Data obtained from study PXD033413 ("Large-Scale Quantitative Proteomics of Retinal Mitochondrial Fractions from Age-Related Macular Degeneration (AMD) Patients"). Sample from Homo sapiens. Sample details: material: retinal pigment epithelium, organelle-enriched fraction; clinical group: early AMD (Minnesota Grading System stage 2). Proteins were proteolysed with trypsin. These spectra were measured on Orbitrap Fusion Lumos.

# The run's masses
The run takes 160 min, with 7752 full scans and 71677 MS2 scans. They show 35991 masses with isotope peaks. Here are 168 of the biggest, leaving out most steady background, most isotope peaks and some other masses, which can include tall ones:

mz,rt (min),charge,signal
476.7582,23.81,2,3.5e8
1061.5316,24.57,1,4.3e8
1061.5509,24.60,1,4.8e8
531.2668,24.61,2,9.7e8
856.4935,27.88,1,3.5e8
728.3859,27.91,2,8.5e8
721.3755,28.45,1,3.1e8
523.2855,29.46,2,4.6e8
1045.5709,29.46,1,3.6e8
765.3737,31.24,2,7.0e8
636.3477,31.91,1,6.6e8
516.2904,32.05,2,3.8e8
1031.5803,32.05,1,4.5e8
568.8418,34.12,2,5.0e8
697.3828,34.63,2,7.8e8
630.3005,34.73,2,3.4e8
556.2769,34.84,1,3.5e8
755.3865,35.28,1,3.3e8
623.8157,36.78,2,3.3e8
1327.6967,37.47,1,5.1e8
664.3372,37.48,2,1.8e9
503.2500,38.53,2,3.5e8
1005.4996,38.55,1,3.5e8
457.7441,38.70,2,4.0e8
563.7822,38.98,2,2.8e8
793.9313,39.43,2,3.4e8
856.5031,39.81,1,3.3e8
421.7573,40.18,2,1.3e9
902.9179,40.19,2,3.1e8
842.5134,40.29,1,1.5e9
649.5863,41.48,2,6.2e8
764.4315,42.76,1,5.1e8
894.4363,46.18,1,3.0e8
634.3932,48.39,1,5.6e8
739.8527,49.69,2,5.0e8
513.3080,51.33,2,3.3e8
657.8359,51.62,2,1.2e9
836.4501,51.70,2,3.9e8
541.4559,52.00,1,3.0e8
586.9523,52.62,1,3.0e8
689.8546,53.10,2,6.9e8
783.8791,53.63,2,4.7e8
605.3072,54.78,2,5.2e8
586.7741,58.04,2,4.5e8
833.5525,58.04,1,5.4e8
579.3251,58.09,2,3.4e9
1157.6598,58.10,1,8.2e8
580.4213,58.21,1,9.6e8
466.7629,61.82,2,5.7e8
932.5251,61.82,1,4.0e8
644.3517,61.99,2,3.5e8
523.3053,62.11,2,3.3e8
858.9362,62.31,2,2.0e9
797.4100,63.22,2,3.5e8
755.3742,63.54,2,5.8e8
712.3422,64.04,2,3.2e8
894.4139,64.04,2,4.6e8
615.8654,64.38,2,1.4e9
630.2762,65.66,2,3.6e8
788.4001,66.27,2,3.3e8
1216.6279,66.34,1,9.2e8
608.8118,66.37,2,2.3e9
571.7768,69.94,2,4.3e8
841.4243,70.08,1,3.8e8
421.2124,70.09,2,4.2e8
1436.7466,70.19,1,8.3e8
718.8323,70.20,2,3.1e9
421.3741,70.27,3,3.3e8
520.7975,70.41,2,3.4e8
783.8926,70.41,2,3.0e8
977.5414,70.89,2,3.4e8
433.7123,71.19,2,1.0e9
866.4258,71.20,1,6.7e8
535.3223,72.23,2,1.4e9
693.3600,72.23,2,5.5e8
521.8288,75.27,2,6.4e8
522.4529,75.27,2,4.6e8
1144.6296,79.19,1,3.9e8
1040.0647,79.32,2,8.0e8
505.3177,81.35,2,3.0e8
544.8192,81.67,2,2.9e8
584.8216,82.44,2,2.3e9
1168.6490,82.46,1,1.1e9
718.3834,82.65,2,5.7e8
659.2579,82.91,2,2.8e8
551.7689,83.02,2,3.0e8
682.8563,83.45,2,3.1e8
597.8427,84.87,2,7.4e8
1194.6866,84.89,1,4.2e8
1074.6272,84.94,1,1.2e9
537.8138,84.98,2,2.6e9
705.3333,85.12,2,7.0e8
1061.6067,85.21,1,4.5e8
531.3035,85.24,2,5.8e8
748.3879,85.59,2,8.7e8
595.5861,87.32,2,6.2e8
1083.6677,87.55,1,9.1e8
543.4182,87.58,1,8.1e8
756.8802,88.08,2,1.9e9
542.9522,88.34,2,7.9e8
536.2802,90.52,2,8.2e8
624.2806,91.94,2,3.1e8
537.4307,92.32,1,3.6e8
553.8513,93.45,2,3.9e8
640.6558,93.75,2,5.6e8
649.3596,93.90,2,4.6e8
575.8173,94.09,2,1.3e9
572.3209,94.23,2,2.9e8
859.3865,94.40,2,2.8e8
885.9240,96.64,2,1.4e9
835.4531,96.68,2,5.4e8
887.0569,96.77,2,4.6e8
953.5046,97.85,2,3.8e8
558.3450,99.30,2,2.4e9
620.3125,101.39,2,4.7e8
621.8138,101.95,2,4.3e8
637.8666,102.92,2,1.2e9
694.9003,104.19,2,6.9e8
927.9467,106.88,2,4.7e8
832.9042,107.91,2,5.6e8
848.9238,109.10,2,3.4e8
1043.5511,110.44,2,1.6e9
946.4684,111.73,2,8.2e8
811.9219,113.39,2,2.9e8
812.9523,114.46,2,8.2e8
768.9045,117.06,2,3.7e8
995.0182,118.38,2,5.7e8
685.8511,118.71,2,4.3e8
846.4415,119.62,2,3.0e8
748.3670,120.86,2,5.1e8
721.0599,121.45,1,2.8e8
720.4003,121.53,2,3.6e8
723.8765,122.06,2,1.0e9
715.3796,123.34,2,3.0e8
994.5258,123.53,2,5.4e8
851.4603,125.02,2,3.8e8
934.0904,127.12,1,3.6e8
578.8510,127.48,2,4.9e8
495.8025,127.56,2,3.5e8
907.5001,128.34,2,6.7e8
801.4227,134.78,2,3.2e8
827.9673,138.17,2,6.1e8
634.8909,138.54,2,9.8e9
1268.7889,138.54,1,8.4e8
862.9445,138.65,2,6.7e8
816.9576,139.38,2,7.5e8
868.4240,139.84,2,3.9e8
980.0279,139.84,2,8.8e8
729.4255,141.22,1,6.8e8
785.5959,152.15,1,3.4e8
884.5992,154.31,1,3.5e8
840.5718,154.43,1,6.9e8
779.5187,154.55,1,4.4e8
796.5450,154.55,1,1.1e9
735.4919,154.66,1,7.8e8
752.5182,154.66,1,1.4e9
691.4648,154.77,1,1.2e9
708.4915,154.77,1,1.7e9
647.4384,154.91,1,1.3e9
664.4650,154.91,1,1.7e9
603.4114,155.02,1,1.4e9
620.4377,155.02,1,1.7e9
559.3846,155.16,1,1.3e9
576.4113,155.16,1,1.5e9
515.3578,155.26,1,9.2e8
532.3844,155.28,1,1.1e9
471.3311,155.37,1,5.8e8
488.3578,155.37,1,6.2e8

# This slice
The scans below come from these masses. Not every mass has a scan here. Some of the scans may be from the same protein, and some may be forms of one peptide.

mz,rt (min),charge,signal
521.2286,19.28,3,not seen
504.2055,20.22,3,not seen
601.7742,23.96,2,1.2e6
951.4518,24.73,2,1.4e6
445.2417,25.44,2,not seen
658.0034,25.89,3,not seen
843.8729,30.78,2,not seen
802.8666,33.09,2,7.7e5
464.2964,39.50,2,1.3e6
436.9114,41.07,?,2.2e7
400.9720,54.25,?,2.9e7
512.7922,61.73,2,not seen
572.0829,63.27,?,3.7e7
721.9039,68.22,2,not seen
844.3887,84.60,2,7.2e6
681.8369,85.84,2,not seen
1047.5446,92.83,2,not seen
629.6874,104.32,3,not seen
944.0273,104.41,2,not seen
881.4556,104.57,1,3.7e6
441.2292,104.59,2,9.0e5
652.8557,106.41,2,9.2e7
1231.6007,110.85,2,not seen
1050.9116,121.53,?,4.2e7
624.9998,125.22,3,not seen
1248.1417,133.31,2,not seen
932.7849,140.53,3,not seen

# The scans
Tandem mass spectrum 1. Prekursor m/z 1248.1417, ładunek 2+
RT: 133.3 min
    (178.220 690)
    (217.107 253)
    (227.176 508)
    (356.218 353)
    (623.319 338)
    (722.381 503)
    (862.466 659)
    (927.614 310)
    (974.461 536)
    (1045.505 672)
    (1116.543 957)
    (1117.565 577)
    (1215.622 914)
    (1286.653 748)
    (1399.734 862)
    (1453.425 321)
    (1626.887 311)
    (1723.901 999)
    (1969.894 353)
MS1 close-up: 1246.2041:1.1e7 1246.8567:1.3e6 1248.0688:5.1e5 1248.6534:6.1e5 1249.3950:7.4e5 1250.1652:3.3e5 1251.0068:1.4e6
Match: LLEVSDDPQVLAVAAHDVGEYVR (very strong, 99%)
Fragment assignments: {"623.32": "y5", "722.38": "y6", "974.46": "y8", "1045.51": "y9", "1116.54": "y10", "1215.62": "y11", "1286.65": "y12", "1399.73": "y13", "1626.89": "y15", "1723.90": "y16", "862.47": "y16++", "227.18": "b2", "356.22": "b3"}

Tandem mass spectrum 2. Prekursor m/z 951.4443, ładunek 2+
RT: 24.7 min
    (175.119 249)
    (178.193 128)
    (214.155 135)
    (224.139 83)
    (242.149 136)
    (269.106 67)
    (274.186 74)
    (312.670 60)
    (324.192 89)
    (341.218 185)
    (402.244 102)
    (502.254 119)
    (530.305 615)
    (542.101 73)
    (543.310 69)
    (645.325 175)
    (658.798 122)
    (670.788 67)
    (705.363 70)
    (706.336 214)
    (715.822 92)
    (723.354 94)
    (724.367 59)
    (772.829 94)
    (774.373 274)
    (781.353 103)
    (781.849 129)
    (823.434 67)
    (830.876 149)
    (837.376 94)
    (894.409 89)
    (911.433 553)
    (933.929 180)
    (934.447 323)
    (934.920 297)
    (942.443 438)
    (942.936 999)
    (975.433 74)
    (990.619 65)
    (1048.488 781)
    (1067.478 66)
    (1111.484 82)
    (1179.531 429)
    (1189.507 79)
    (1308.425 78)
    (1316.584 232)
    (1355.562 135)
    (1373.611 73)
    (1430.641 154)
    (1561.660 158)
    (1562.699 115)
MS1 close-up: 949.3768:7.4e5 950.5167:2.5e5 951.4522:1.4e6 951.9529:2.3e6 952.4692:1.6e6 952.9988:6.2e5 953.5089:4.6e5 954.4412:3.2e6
Match: QLVMNHMHHEDQQVR (very strong, 99%)
Fragment assignments: {"175.12": "y1", "274.19": "y2", "402.24": "y3", "530.31": "y4", "645.33": "y5", "774.37": "y6", "911.43": "y7", "1048.49": "y8", "1179.53": "y9", "1316.58": "y10", "658.80": "y10++", "1430.64": "y11", "715.82": "y11++", "1561.66": "y12", "781.35": "y12++", "830.88": "y13++", "242.15": "b2", "341.22": "b3", "723.35": "b6", "894.41": "y7-NH3", "772.83": "y12-NH3++", "224.14": "b2-H2O", "324.19": "b3-NH3", "706.34": "b6-NH3", "837.38": "b7-NH3", "1111.48": "b9-NH3", "1355.56": "b11-NH3", "214.16": "a2", "942.44": "prec-H2O++", "942.94": "prec-NH3++", "269.11": "internal-HM", "781.85": "y12++ isotope"}

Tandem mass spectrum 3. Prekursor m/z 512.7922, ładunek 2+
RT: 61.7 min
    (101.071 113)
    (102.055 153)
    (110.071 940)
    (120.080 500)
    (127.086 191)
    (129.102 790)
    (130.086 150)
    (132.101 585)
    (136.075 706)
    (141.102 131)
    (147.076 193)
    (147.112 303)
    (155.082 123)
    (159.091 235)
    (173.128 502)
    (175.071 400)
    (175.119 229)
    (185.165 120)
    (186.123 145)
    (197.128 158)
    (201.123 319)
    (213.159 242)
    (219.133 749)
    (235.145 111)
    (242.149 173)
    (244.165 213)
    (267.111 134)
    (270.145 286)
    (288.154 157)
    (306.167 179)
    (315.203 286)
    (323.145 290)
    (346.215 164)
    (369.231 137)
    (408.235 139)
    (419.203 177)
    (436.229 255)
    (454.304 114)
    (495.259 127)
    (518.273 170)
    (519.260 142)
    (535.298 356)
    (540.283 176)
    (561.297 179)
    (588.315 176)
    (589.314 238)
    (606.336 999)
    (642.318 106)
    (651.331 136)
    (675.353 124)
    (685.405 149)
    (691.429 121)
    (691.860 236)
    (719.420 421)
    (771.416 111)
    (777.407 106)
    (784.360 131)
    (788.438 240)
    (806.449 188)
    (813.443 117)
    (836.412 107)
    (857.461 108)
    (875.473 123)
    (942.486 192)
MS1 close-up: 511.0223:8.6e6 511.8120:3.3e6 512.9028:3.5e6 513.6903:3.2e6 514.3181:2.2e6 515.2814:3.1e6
Match: QGHIVAISSI (very strong, 99%)
Fragment assignments: {"132.10": "y1", "219.13": "y2", "306.17": "y3", "323.15": "b3", "436.23": "b4", "535.30": "b5", "606.34": "b6", "719.42": "b7", "806.45": "b8", "201.12": "y2-H2O", "288.15": "y3-H2O", "419.20": "b4-NH3", "518.27": "b5-NH3", "788.44": "b8-H2O", "875.47": "b9-H2O", "101.07": "a1", "408.24": "a4", "147.08": "internal-SS-CO", "175.07": "internal-SS", "185.17": "internal-IV-CO", "213.16": "internal-IV", "110.07": "imm H"}

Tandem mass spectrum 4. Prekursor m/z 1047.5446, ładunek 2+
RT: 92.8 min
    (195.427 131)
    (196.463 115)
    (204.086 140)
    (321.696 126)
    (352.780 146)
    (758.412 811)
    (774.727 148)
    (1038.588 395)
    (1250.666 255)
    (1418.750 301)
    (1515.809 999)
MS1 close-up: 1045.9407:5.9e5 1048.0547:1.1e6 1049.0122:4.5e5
Match: TGFTATPPAPDSPQEPLVLR (weak, 60%)
Fragment assignments: {"1038.59": "y9", "1250.67": "y11", "1418.75": "y13", "1515.81": "y14", "758.41": "y14++"}

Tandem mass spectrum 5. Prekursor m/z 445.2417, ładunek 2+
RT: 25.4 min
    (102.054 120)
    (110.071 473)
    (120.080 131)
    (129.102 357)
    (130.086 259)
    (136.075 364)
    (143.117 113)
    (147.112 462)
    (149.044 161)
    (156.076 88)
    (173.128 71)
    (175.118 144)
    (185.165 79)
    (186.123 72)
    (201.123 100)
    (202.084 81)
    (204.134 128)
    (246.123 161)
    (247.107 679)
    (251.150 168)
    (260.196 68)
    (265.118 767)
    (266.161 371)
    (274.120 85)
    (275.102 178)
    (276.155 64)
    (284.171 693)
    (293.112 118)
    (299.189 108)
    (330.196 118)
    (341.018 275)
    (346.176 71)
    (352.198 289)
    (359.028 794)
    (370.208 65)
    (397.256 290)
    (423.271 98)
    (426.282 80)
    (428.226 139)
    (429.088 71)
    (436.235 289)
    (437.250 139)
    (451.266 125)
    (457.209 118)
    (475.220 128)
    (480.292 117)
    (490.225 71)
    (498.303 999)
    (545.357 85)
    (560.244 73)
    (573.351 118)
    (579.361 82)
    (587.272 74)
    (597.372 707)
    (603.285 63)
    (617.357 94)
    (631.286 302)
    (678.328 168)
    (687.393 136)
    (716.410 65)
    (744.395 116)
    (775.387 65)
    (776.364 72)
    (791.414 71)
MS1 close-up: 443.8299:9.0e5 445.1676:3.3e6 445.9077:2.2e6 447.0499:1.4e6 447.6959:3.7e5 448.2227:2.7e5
Match: EYVTLHK (very strong, 99%)
Fragment assignments: {"147.11": "y1", "284.17": "y2", "397.26": "y3", "498.30": "y4", "597.37": "y5", "299.19": "y5++", "293.11": "b2", "129.10": "y1-H2O", "130.09": "y1-NH3", "266.16": "y2-H2O", "480.29": "y4-H2O", "579.36": "y5-H2O", "275.10": "b2-H2O", "475.22": "b4-H2O", "102.05": "a1", "265.12": "a2", "436.24": "prec-H2O++", "173.13": "internal-VT-CO", "201.12": "internal-VT", "251.15": "internal-LH", "352.20": "internal-TLH", "451.27": "internal-VTLH", "110.07": "imm H", "136.08": "imm Y"}

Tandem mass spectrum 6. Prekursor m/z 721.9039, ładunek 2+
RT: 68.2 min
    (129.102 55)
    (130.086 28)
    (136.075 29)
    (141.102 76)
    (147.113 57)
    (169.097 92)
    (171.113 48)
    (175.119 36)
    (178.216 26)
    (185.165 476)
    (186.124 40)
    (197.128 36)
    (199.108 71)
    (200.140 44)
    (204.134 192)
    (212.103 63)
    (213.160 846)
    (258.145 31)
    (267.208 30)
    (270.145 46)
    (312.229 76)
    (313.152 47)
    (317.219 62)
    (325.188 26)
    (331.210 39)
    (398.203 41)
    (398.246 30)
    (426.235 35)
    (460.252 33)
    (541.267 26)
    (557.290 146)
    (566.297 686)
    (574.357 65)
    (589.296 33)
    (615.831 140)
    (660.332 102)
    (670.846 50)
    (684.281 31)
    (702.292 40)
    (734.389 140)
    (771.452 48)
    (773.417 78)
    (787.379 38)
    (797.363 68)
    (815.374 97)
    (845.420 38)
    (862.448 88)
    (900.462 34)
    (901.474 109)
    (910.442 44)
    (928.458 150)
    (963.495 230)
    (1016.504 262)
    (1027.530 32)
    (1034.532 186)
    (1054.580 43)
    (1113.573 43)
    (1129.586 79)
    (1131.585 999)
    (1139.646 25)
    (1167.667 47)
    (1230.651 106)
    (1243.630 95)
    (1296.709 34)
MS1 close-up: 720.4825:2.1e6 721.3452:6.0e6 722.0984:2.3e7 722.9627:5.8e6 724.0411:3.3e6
Match: LVVPATQC[+57.0215]GSLIGK (very strong, 99%)
Fragment assignments: {"147.11": "y1", "204.13": "y2", "317.22": "y3", "574.36": "y6", "734.39": "y7", "862.45": "y8", "963.50": "y9", "1034.53": "y10", "1131.59": "y11", "566.30": "y11++", "1230.65": "y12", "615.83": "y12++", "213.16": "b2", "312.23": "b3", "1296.71": "b13", "129.10": "y1-H2O", "130.09": "y1-NH3", "186.12": "y2-H2O", "845.42": "y8-NH3", "1113.57": "y11-H2O", "557.29": "y11-H2O++", "185.17": "a2", "141.10": "internal-PA-CO", "169.10": "internal-PA", "171.11": "internal-IG", "197.13": "internal-VP", "258.15": "internal-GSL", "270.15": "internal-PAT", "398.20": "internal-PATQ"}
Probable co-eluting peptide: TPNIDQLAEEGVR [z=2] - y1 175.12, b2 199.11, b3 313.15, y3 331.21, b4 426.24, y4 460.25, b5 541.27, y5 589.30, y6 660.33, y7 773.42, y8 901.47, y9 1016.50, y10 1129.59, y11 1243.63

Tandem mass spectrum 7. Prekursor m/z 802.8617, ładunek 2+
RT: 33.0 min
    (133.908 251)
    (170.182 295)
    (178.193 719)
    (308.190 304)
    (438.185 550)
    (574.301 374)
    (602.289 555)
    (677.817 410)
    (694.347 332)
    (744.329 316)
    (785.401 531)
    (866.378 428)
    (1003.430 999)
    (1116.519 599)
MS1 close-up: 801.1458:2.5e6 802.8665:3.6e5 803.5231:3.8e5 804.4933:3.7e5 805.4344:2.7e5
Match: YSTHLHLAEDC[+57.0215]MK (strong, 90%)
Fragment assignments: {"438.19": "y3", "866.38": "y7", "1003.43": "y8", "1116.52": "y9", "677.82": "y11++", "602.29": "b5", "574.30": "a5"}

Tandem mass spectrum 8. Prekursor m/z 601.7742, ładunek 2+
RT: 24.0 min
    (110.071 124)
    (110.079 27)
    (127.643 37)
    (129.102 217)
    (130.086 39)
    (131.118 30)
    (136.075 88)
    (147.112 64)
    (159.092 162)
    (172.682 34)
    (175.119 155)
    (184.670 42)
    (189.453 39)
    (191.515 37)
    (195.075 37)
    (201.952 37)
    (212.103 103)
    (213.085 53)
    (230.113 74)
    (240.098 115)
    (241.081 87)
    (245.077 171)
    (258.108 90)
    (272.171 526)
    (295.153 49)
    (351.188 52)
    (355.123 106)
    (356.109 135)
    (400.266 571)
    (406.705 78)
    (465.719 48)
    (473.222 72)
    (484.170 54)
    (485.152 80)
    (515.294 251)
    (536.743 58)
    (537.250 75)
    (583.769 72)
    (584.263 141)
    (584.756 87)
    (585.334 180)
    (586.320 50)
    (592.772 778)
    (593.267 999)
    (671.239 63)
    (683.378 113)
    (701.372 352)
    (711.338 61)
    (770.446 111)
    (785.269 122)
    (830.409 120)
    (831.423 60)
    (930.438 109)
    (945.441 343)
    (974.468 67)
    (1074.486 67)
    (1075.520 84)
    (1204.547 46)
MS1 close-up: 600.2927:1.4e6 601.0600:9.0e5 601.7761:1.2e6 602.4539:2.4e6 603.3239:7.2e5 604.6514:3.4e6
Match: QEDEWDKPR (very strong, 99%)
Fragment assignments: {"175.12": "y1", "272.17": "y2", "400.27": "y3", "515.29": "y4", "701.37": "y5", "351.19": "y5++", "830.41": "y6", "945.44": "y7", "473.22": "y7++", "1074.49": "y8", "258.11": "b2", "406.71": "y6-H2O++", "240.10": "b2-H2O", "241.08": "b2-NH3", "355.12": "b3-H2O", "356.11": "b3-NH3", "484.17": "b4-H2O", "485.15": "b4-NH3", "785.27": "b6-H2O", "230.11": "a2", "592.77": "prec-H2O++", "593.27": "prec-NH3++", "245.08": "internal-ED", "159.09": "imm W"}

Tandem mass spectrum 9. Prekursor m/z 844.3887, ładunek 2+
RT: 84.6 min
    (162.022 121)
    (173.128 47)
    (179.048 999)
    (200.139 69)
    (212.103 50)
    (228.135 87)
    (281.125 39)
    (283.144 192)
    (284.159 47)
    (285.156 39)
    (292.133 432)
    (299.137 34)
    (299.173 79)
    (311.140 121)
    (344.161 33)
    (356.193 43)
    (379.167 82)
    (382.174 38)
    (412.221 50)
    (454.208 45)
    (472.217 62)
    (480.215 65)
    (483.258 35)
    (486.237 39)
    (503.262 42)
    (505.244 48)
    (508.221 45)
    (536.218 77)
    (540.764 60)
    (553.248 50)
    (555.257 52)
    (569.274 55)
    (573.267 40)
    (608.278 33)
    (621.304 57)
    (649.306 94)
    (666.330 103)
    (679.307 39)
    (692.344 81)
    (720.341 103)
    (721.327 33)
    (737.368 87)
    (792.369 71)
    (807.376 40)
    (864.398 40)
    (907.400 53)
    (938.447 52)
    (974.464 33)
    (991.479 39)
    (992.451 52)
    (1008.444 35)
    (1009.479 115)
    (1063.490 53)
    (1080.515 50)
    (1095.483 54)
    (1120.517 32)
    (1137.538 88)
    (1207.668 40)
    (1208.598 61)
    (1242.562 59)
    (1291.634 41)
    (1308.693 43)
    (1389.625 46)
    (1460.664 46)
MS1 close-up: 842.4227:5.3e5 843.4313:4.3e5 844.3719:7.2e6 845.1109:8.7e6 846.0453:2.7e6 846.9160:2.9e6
Match: YFAGNLASGGAAGATSLC[+57.0215] (very strong, 99%)
Fragment assignments: {"179.05": "y1", "292.13": "y2", "379.17": "y3", "480.22": "y4", "608.28": "y6", "679.31": "y7", "807.38": "y9", "864.40": "y10", "311.14": "b2", "382.17": "b3", "553.25": "b5", "666.33": "b6", "737.37": "b7", "938.45": "b10", "1009.48": "b11", "1080.52": "b12", "1137.54": "b13", "1208.60": "b14", "536.22": "b5-NH3", "649.31": "b6-NH3", "720.34": "b7-NH3", "991.48": "b11-H2O", "992.45": "b11-NH3", "1063.49": "b12-NH3", "1120.52": "b13-NH3", "1291.63": "b15-H2O", "283.14": "a2", "200.14": "internal-NL-CO", "228.14": "internal-NL", "285.16": "internal-GNL", "299.17": "internal-NLA", "356.19": "internal-AGNL"}

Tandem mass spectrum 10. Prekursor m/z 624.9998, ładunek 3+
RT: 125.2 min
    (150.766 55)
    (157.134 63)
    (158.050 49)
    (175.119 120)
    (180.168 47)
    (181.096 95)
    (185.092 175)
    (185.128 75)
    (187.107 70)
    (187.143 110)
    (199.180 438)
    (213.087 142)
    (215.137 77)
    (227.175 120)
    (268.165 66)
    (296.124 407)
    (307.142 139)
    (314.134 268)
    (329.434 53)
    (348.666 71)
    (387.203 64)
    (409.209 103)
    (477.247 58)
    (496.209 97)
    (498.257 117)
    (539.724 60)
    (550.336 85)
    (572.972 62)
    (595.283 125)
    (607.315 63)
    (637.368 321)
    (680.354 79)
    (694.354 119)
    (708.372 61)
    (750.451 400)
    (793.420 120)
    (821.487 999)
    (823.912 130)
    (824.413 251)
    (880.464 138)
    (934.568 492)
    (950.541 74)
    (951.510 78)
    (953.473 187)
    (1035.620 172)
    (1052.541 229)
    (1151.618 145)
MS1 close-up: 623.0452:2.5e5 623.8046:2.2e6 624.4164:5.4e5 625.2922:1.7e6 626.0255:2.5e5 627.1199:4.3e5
Match: LLDSVGHVVLTDFGLC[+57.0215]K (strong, 90%)
Fragment assignments: {"307.14": "y2", "477.25": "y4", "953.47": "y8", "1052.54": "y9", "1151.62": "y10", "823.91": "y15++", "227.18": "b2", "199.18": "a2", "824.41": "y15++ isotope"}

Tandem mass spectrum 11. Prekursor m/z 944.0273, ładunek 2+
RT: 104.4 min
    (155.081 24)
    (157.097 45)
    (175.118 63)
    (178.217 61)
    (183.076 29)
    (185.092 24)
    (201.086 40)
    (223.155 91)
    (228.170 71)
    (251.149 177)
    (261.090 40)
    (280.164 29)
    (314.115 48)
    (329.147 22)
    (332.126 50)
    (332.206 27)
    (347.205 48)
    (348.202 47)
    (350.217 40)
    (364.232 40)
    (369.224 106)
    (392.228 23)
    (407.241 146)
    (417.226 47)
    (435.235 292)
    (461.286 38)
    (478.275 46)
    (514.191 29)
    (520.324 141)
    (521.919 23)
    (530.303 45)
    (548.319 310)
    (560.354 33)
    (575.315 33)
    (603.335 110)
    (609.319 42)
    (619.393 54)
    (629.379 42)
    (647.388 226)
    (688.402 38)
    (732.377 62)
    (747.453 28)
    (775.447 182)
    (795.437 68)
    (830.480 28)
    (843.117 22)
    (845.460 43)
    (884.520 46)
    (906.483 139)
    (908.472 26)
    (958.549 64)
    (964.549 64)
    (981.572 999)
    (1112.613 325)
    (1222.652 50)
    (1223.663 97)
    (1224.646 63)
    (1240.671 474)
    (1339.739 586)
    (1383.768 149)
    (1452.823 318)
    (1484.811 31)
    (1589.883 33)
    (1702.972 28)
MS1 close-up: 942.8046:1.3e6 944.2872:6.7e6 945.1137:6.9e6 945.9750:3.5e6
Match: SPLHLVQMPPVIVETAR (very strong, 99%)
Fragment assignments: {"175.12": "y1", "347.21": "y3", "575.32": "y5", "688.40": "y6", "884.52": "y8", "981.57": "y9", "1112.61": "y10", "1240.67": "y11", "1339.74": "y12", "1452.82": "y13", "1589.88": "y14", "1702.97": "y15", "185.09": "b2", "435.24": "b4", "548.32": "b5", "647.39": "b6", "775.45": "b7", "906.48": "b8", "964.55": "y9-NH3", "1222.65": "y11-H2O", "280.16": "b3-H2O", "417.23": "b4-H2O", "530.30": "b5-H2O", "629.38": "b6-H2O", "157.10": "a2", "407.24": "a4", "520.32": "a5", "619.39": "a6", "747.45": "a7", "223.16": "internal-LH-CO", "251.15": "internal-LH", "348.20": "internal-PLH", "350.22": "internal-HLV", "364.23": "internal-LHL", "461.29": "internal-PLHL", "478.28": "internal-HLVQ", "560.35": "internal-PLHLV"}

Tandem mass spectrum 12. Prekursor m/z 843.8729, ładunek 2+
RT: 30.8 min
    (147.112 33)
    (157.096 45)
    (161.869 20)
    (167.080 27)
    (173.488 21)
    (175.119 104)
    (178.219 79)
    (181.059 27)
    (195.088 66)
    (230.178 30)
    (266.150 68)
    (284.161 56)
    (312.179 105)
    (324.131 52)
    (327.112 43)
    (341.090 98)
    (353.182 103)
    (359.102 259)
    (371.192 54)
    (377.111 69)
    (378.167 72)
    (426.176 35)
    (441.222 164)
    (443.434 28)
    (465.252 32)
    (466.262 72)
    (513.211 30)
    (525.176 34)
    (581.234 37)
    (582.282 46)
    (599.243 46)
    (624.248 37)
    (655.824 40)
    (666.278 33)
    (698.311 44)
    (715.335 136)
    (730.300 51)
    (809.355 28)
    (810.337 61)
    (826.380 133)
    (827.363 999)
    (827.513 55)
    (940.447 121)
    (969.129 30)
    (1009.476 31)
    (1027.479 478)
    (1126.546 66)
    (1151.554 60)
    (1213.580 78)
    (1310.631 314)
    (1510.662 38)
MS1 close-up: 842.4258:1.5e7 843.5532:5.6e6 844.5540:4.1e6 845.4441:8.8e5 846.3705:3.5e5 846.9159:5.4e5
Match: ESC[+57.0215]PSVSIPSSDEHR (very strong, 99%)
Fragment assignments: {"175.12": "y1", "312.18": "y2", "441.22": "y3", "827.36": "y7", "940.45": "y8", "1027.48": "y9", "1126.55": "y10", "1213.58": "y11", "1310.63": "y12", "655.82": "y12++", "377.11": "b3", "809.36": "y7-H2O", "810.34": "y7-NH3", "1009.48": "y9-H2O", "359.10": "b3-H2O", "266.15": "internal-PSV-H2O", "284.16": "internal-PSV", "371.19": "internal-PSVS"}

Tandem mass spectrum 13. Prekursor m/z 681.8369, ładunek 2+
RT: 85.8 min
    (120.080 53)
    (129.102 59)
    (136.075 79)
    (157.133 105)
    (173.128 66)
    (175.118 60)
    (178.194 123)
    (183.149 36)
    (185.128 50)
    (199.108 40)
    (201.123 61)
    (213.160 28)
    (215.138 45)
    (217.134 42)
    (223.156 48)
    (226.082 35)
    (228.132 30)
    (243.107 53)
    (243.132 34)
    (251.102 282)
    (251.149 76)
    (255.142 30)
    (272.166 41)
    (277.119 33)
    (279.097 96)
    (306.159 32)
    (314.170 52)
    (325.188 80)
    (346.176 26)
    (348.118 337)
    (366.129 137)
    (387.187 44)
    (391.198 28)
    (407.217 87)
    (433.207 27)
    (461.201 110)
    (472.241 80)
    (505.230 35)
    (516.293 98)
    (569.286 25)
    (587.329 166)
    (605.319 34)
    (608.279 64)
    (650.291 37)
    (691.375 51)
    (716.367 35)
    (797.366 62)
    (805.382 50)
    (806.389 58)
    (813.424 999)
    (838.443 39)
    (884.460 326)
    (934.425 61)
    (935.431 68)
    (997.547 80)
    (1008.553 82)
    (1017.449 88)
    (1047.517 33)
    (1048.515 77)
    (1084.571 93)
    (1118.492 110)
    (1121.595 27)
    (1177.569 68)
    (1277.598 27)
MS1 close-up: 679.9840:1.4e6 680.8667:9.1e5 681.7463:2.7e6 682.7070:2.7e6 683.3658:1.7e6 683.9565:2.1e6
Match: DYSLAPEAPFPR (very strong, 99%)
Fragment assignments: {"175.12": "y1", "516.29": "y4", "587.33": "y5", "716.37": "y6", "813.42": "y7", "407.22": "y7++", "884.46": "y8", "997.55": "y9", "1084.57": "y10", "279.10": "b2", "366.13": "b3", "255.14": "y2-NH3", "348.12": "b3-H2O", "461.20": "b4-H2O", "251.10": "a2", "157.13": "internal-LA-CO", "173.13": "internal-SL-CO", "185.13": "internal-LA", "201.12": "internal-SL", "120.08": "imm F", "136.08": "imm Y"}

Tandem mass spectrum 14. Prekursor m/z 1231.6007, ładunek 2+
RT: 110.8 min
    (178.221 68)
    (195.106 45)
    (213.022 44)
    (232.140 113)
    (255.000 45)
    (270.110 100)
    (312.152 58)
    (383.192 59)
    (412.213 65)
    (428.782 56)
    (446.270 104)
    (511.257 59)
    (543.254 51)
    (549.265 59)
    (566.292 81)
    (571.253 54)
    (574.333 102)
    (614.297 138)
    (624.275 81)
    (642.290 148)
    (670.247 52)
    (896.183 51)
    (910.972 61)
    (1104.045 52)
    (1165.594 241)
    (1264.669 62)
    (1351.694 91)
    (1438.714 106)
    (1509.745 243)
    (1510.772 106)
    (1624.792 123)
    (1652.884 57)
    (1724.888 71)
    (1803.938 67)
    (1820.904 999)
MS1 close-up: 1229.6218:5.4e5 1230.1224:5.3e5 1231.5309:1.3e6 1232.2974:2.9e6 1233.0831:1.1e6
Match: AMGPDGLPVDASSVSNNYIQTLGR (strong, 90%)
Fragment assignments: {"232.14": "y2", "446.27": "y4", "574.33": "y5", "1165.59": "y10", "1264.67": "y11", "1351.69": "y12", "1438.71": "y13", "1509.75": "y14", "1624.79": "y15", "1820.90": "y17", "910.97": "y17++", "642.29": "b7", "624.28": "b7-H2O", "614.30": "a7", "270.11": "internal-GPD", "312.15": "internal-PVD", "383.19": "internal-PDGL"}

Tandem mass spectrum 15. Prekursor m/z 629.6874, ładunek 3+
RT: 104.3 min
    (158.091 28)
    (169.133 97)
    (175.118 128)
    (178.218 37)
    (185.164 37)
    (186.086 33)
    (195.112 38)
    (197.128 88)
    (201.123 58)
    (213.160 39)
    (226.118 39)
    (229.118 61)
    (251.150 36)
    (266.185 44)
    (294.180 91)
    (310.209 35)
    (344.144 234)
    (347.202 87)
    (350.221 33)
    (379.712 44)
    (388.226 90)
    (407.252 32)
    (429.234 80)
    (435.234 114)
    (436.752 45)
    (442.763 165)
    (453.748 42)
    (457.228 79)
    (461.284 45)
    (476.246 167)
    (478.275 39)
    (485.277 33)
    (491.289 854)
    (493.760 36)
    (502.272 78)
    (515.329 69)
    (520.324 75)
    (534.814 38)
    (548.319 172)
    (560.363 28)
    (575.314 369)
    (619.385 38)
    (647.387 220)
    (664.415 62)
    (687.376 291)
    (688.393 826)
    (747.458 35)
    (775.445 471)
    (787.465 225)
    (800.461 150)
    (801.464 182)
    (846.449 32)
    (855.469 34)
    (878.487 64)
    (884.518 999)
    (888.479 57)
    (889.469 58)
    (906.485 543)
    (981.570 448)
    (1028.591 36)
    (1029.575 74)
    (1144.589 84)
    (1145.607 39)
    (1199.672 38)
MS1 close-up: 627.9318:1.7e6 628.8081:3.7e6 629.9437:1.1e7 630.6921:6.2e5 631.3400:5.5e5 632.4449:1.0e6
Same neutral mass as scan 11, at another charge and at about the same time. The peaks in common include that scan's b7, b8, y1, y3, y5, y6, y8 and y9.
Match: SPLHLVQMPPVIVETAR (very strong, 99%)
Fragment assignments: {"175.12": "y1", "347.20": "y3", "476.25": "y4", "575.31": "y5", "688.39": "y6", "787.47": "y7", "884.52": "y8", "442.76": "y8++", "981.57": "y9", "491.29": "y9++", "435.23": "b4", "548.32": "b5", "647.39": "b6", "775.45": "b7", "388.23": "b7++", "906.49": "b8", "453.75": "b8++", "502.27": "b9++", "158.09": "y1-NH3", "379.71": "b7-NH3++", "888.48": "b8-H2O", "493.76": "b9-NH3++", "520.32": "a5", "878.49": "a8", "169.13": "internal-PV-CO", "185.16": "internal-LV-CO", "195.11": "internal-PP", "197.13": "internal-PV", "201.12": "internal-VE-CO", "213.16": "internal-LV", "229.12": "internal-VE", "251.15": "internal-LH", "294.18": "internal-PPV", "461.28": "internal-PLHL", "478.28": "internal-HLVQ"}

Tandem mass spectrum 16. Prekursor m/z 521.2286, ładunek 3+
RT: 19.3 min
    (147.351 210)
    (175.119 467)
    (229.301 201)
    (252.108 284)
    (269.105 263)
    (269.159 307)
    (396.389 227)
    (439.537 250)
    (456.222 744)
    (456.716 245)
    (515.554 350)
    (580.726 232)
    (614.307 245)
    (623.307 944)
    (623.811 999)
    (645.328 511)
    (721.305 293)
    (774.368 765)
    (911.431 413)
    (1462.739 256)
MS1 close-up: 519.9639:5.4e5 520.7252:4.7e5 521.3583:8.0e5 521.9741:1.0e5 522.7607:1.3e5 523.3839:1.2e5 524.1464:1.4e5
Compared with scan 2, the neutral mass is about 340.21 Da lighter. Shared peaks include that scan's y1, y5, y6 and y7.
Match: MNHMHHEDQQVR (strong, 90%)
Fragment assignments: {"175.12": "y1", "645.33": "y5", "774.37": "y6", "911.43": "y7", "456.22": "y7++", "439.54": "y10+++", "580.73": "b9++", "515.55": "prec-NH3+++", "252.11": "internal-NH", "269.11": "internal-HM"}

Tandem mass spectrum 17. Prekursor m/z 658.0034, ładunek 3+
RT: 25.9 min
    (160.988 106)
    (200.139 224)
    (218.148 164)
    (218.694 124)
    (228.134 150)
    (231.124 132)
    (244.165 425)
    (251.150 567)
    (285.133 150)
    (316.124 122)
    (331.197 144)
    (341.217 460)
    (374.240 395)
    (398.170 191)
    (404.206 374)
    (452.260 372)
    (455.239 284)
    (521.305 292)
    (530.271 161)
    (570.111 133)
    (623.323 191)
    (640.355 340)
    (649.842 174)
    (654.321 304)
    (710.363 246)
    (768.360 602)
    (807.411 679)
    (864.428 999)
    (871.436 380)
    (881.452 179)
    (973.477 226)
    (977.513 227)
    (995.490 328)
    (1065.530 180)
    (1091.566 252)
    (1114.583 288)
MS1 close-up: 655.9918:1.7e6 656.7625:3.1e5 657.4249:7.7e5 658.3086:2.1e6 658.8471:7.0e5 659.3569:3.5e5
Match: LHSTSQNINLGPSGNPHAK (very strong, 99%)
Fragment assignments: {"218.15": "y2", "452.26": "y4", "623.32": "y6", "710.36": "y7", "807.41": "y8", "404.21": "y8++", "864.43": "y9", "977.51": "y10", "1091.57": "y11", "251.15": "b2", "654.32": "b6", "768.36": "b7", "881.45": "b8", "995.49": "b9", "200.14": "y2-H2O", "228.13": "internal-NI", "341.22": "internal-INL"}

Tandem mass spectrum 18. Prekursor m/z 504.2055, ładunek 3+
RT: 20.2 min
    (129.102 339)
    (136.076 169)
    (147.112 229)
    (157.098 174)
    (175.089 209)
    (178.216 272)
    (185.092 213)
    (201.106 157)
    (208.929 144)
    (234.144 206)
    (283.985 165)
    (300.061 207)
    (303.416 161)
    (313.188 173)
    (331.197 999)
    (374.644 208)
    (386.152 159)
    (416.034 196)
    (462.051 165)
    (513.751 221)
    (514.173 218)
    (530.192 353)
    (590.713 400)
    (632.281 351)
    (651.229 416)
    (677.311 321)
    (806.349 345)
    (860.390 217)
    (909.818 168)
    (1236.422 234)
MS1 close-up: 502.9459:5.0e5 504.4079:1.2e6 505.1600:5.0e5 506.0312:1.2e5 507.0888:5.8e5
Match: SC[+57.0215]HEHPMADDPSK (very strong, 99%)
Fragment assignments: {"147.11": "y1", "234.14": "y2", "331.20": "y3", "632.28": "y6", "860.39": "y8", "514.17": "b4", "651.23": "b5", "374.64": "b6++", "590.71": "b10++", "129.10": "y1-H2O", "313.19": "y3-H2O", "157.10": "y3-H2O++", "185.09": "internal-PS", "530.19": "internal-PMADD"}

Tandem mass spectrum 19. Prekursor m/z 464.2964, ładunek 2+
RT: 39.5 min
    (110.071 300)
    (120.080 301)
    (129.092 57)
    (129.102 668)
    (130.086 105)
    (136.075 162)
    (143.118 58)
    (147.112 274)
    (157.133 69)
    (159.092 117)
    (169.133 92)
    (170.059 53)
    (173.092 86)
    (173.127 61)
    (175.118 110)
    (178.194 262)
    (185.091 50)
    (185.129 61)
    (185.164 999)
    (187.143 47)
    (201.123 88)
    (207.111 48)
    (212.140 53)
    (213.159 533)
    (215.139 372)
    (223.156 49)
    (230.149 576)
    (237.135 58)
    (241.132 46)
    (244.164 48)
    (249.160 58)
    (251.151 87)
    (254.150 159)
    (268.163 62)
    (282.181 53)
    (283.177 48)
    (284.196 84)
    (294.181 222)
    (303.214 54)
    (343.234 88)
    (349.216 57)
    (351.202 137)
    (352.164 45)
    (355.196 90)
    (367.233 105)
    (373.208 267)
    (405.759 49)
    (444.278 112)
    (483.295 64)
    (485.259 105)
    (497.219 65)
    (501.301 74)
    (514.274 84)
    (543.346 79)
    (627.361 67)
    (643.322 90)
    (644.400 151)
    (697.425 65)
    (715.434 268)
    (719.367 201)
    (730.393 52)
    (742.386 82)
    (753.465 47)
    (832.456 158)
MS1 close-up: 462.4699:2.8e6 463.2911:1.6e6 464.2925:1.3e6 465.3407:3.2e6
Match: VLATVTKPV (very strong, 99%)
Fragment assignments: {"215.14": "y2", "343.23": "y3", "444.28": "y4", "543.35": "y5", "644.40": "y6", "715.43": "y7", "213.16": "b2", "284.20": "b3", "405.76": "b8++", "627.36": "y6-NH3", "697.43": "y7-H2O", "349.22": "y7-H2O++", "367.23": "b4-H2O", "185.16": "a2", "373.21": "internal-ATVT"}

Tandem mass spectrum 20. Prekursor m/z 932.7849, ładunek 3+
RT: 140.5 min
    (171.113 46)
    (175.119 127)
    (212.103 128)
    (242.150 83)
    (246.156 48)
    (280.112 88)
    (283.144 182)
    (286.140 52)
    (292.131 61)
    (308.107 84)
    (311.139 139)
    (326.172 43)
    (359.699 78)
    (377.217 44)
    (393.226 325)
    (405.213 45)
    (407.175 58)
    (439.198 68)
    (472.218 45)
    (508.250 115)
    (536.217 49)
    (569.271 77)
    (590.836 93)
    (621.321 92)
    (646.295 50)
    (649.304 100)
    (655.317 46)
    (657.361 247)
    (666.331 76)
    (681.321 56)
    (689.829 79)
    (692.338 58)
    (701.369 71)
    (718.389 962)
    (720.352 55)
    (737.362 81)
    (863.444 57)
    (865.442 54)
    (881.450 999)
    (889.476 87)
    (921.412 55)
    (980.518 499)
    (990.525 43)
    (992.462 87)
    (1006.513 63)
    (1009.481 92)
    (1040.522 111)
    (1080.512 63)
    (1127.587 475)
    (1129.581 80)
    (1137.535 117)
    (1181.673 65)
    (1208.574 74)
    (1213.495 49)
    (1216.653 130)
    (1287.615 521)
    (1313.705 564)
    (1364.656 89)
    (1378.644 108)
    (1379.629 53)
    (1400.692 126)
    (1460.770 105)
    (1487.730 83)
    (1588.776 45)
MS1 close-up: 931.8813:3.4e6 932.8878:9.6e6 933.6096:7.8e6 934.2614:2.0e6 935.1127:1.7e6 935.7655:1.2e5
Relative to scan 9, the neutral mass is about 1108.57 Da heavier. Shared peaks include that scan's b2, b6, b7, b11, b12, b13 and b14. Shifted by that mass: that scan's y1 to 1287.62 (y10 here), y2 to 1400.69 (y11 here), y3 to 1487.73 (y12 here), y4 to 1588.78 (y13 here).
Match: YFAGNLASGGAAGATSLC[+57.0215]FVYPLDFAR (very strong, 99%)
Fragment assignments: {"175.12": "y1", "246.16": "y2", "393.23": "y3", "508.25": "y4", "718.39": "y6", "359.70": "y6++", "881.45": "y7", "980.52": "y8", "1127.59": "y9", "1287.62": "y10", "1400.69": "y11", "1487.73": "y12", "1588.78": "y13", "311.14": "b2", "439.20": "b4", "666.33": "b6", "737.36": "b7", "1009.48": "b11", "1080.51": "b12", "1137.54": "b13", "1208.57": "b14", "701.37": "y6-NH3", "863.44": "y7-H2O", "692.34": "y11-NH3++", "536.22": "b5-NH3", "649.30": "b6-NH3", "921.41": "b10-NH3", "1378.64": "b16-H2O", "1379.63": "b16-NH3", "283.14": "a2", "280.11": "internal-C[+57.0215]F-CO", "308.11": "internal-C[+57.0215]F", "326.17": "internal-PLD", "407.18": "internal-C[+57.0215]FV"}

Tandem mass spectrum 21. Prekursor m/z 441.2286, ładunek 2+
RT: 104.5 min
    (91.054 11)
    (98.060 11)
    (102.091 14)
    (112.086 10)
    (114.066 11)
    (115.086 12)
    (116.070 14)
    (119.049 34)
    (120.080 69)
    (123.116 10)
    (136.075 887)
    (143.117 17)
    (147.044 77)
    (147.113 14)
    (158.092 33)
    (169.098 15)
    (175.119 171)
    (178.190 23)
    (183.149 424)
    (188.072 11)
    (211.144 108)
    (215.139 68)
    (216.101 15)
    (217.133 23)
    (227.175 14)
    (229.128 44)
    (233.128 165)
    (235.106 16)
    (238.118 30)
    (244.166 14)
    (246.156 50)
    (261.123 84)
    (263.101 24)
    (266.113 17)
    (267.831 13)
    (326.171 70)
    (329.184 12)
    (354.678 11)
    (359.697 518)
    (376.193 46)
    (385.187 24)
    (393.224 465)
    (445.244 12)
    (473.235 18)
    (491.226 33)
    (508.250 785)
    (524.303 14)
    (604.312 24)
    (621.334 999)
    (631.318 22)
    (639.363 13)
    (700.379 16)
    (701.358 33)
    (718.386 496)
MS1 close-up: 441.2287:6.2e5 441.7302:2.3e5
Against scan 20, the neutral mass is about 1914.89 Da lighter. Shared peaks include that scan's y1, y2, y3, y4, y6 and y6++.
Match: YPLDFAR (very strong, 99%)
Fragment assignments: {"175.12": "y1", "246.16": "y2", "393.22": "y3", "508.25": "y4", "621.33": "y5", "718.39": "y6", "359.70": "y6++", "261.12": "b2", "158.09": "y1-NH3", "229.13": "y2-NH3", "376.19": "y3-NH3", "491.23": "y4-NH3", "604.31": "y5-NH3", "700.38": "y6-H2O", "701.36": "y6-NH3", "233.13": "a2", "183.15": "internal-PL-CO", "211.14": "internal-PL", "235.11": "internal-DF-CO", "263.10": "internal-DF", "326.17": "internal-PLD", "473.24": "internal-PLDF", "112.09": "imm R-NH3", "120.08": "imm F", "136.08": "imm Y"}

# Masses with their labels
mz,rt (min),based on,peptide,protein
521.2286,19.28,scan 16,MNHMHHEDQQVR,ATP6V1H
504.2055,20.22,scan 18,SC[+57.0215]HEHPMADDPSK,OSBPL10
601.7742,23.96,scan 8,QEDEWDKPR,P4HA1
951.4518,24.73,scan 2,QLVMNHMHHEDQQVR,ATP6V1H
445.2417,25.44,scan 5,EYVTLHK,LIPE
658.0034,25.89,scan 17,LHSTSQNINLGPSGNPHAK,SGK3
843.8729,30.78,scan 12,ESC[+57.0215]PSVSIPSSDEHR,SGK3
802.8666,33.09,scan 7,YSTHLHLAEDC[+57.0215]MK,STXBP1
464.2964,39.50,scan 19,VLATVTKPV,RPL6
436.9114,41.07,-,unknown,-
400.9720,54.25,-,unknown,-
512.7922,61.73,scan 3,QGHIVAISSI,DHRS7B
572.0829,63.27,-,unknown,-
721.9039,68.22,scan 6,LVVPATQC[+57.0215]GSLIGK,PCBP1
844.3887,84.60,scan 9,YFAGNLASGGAAGATSLC[+57.0215],SLC25A4 (or a close relative)
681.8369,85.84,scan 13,DYSLAPEAPFPR,LIPE
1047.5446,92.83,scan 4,TGFTATPPAPDSPQEPLVLR (uncertain),"TMUB1, if the peptide is right"
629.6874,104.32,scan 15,SPLHLVQMPPVIVETAR,PI4K2A
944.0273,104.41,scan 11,SPLHLVQMPPVIVETAR,PI4K2A
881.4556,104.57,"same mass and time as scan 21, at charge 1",YPLDFAR,SLC25A4 (or a close relative)
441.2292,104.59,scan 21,YPLDFAR,SLC25A4 (or a close relative)
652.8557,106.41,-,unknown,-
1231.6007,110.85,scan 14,AMGPDGLPVDASSVSNNYIQTLGR,CTNND1
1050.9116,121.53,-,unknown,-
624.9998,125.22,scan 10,LLDSVGHVVLTDFGLC[+57.0215]K,SGK3
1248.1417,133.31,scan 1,LLEVSDDPQVLAVAAHDVGEYVR,ATP6V1H
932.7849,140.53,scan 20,YFAGNLASGGAAGATSLC[+57.0215]FVYPLDFAR,SLC25A4 (or a close relative)

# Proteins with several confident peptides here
- Scans 1, 2 and 16: 3 peptides of V-type proton ATPase subunit H (ATP6V1H, Q9UI12). These scans cover residues 397-419 and 435-449 of its 483 residues.
- Scans 5 and 13: 2 peptides of Hormone-sensitive lipase (LIPE, Q05469). These scans cover residues 456-462 and 682-693 of its 1076 residues.
- Scans 9, 20 and 21: 3 peptides of ADP/ATP translocase 1 (SLC25A4, P12235). These scans cover residues 112-138 of its 298 residues. Each could also come from a close relative.
- Scans 10, 12 and 17: 3 peptides of Serine/threonine-protein kinase Sgk3 (SGK3, Q96BR1). These scans cover residues 11-25, 140-158 and 293-309 of its 496 residues.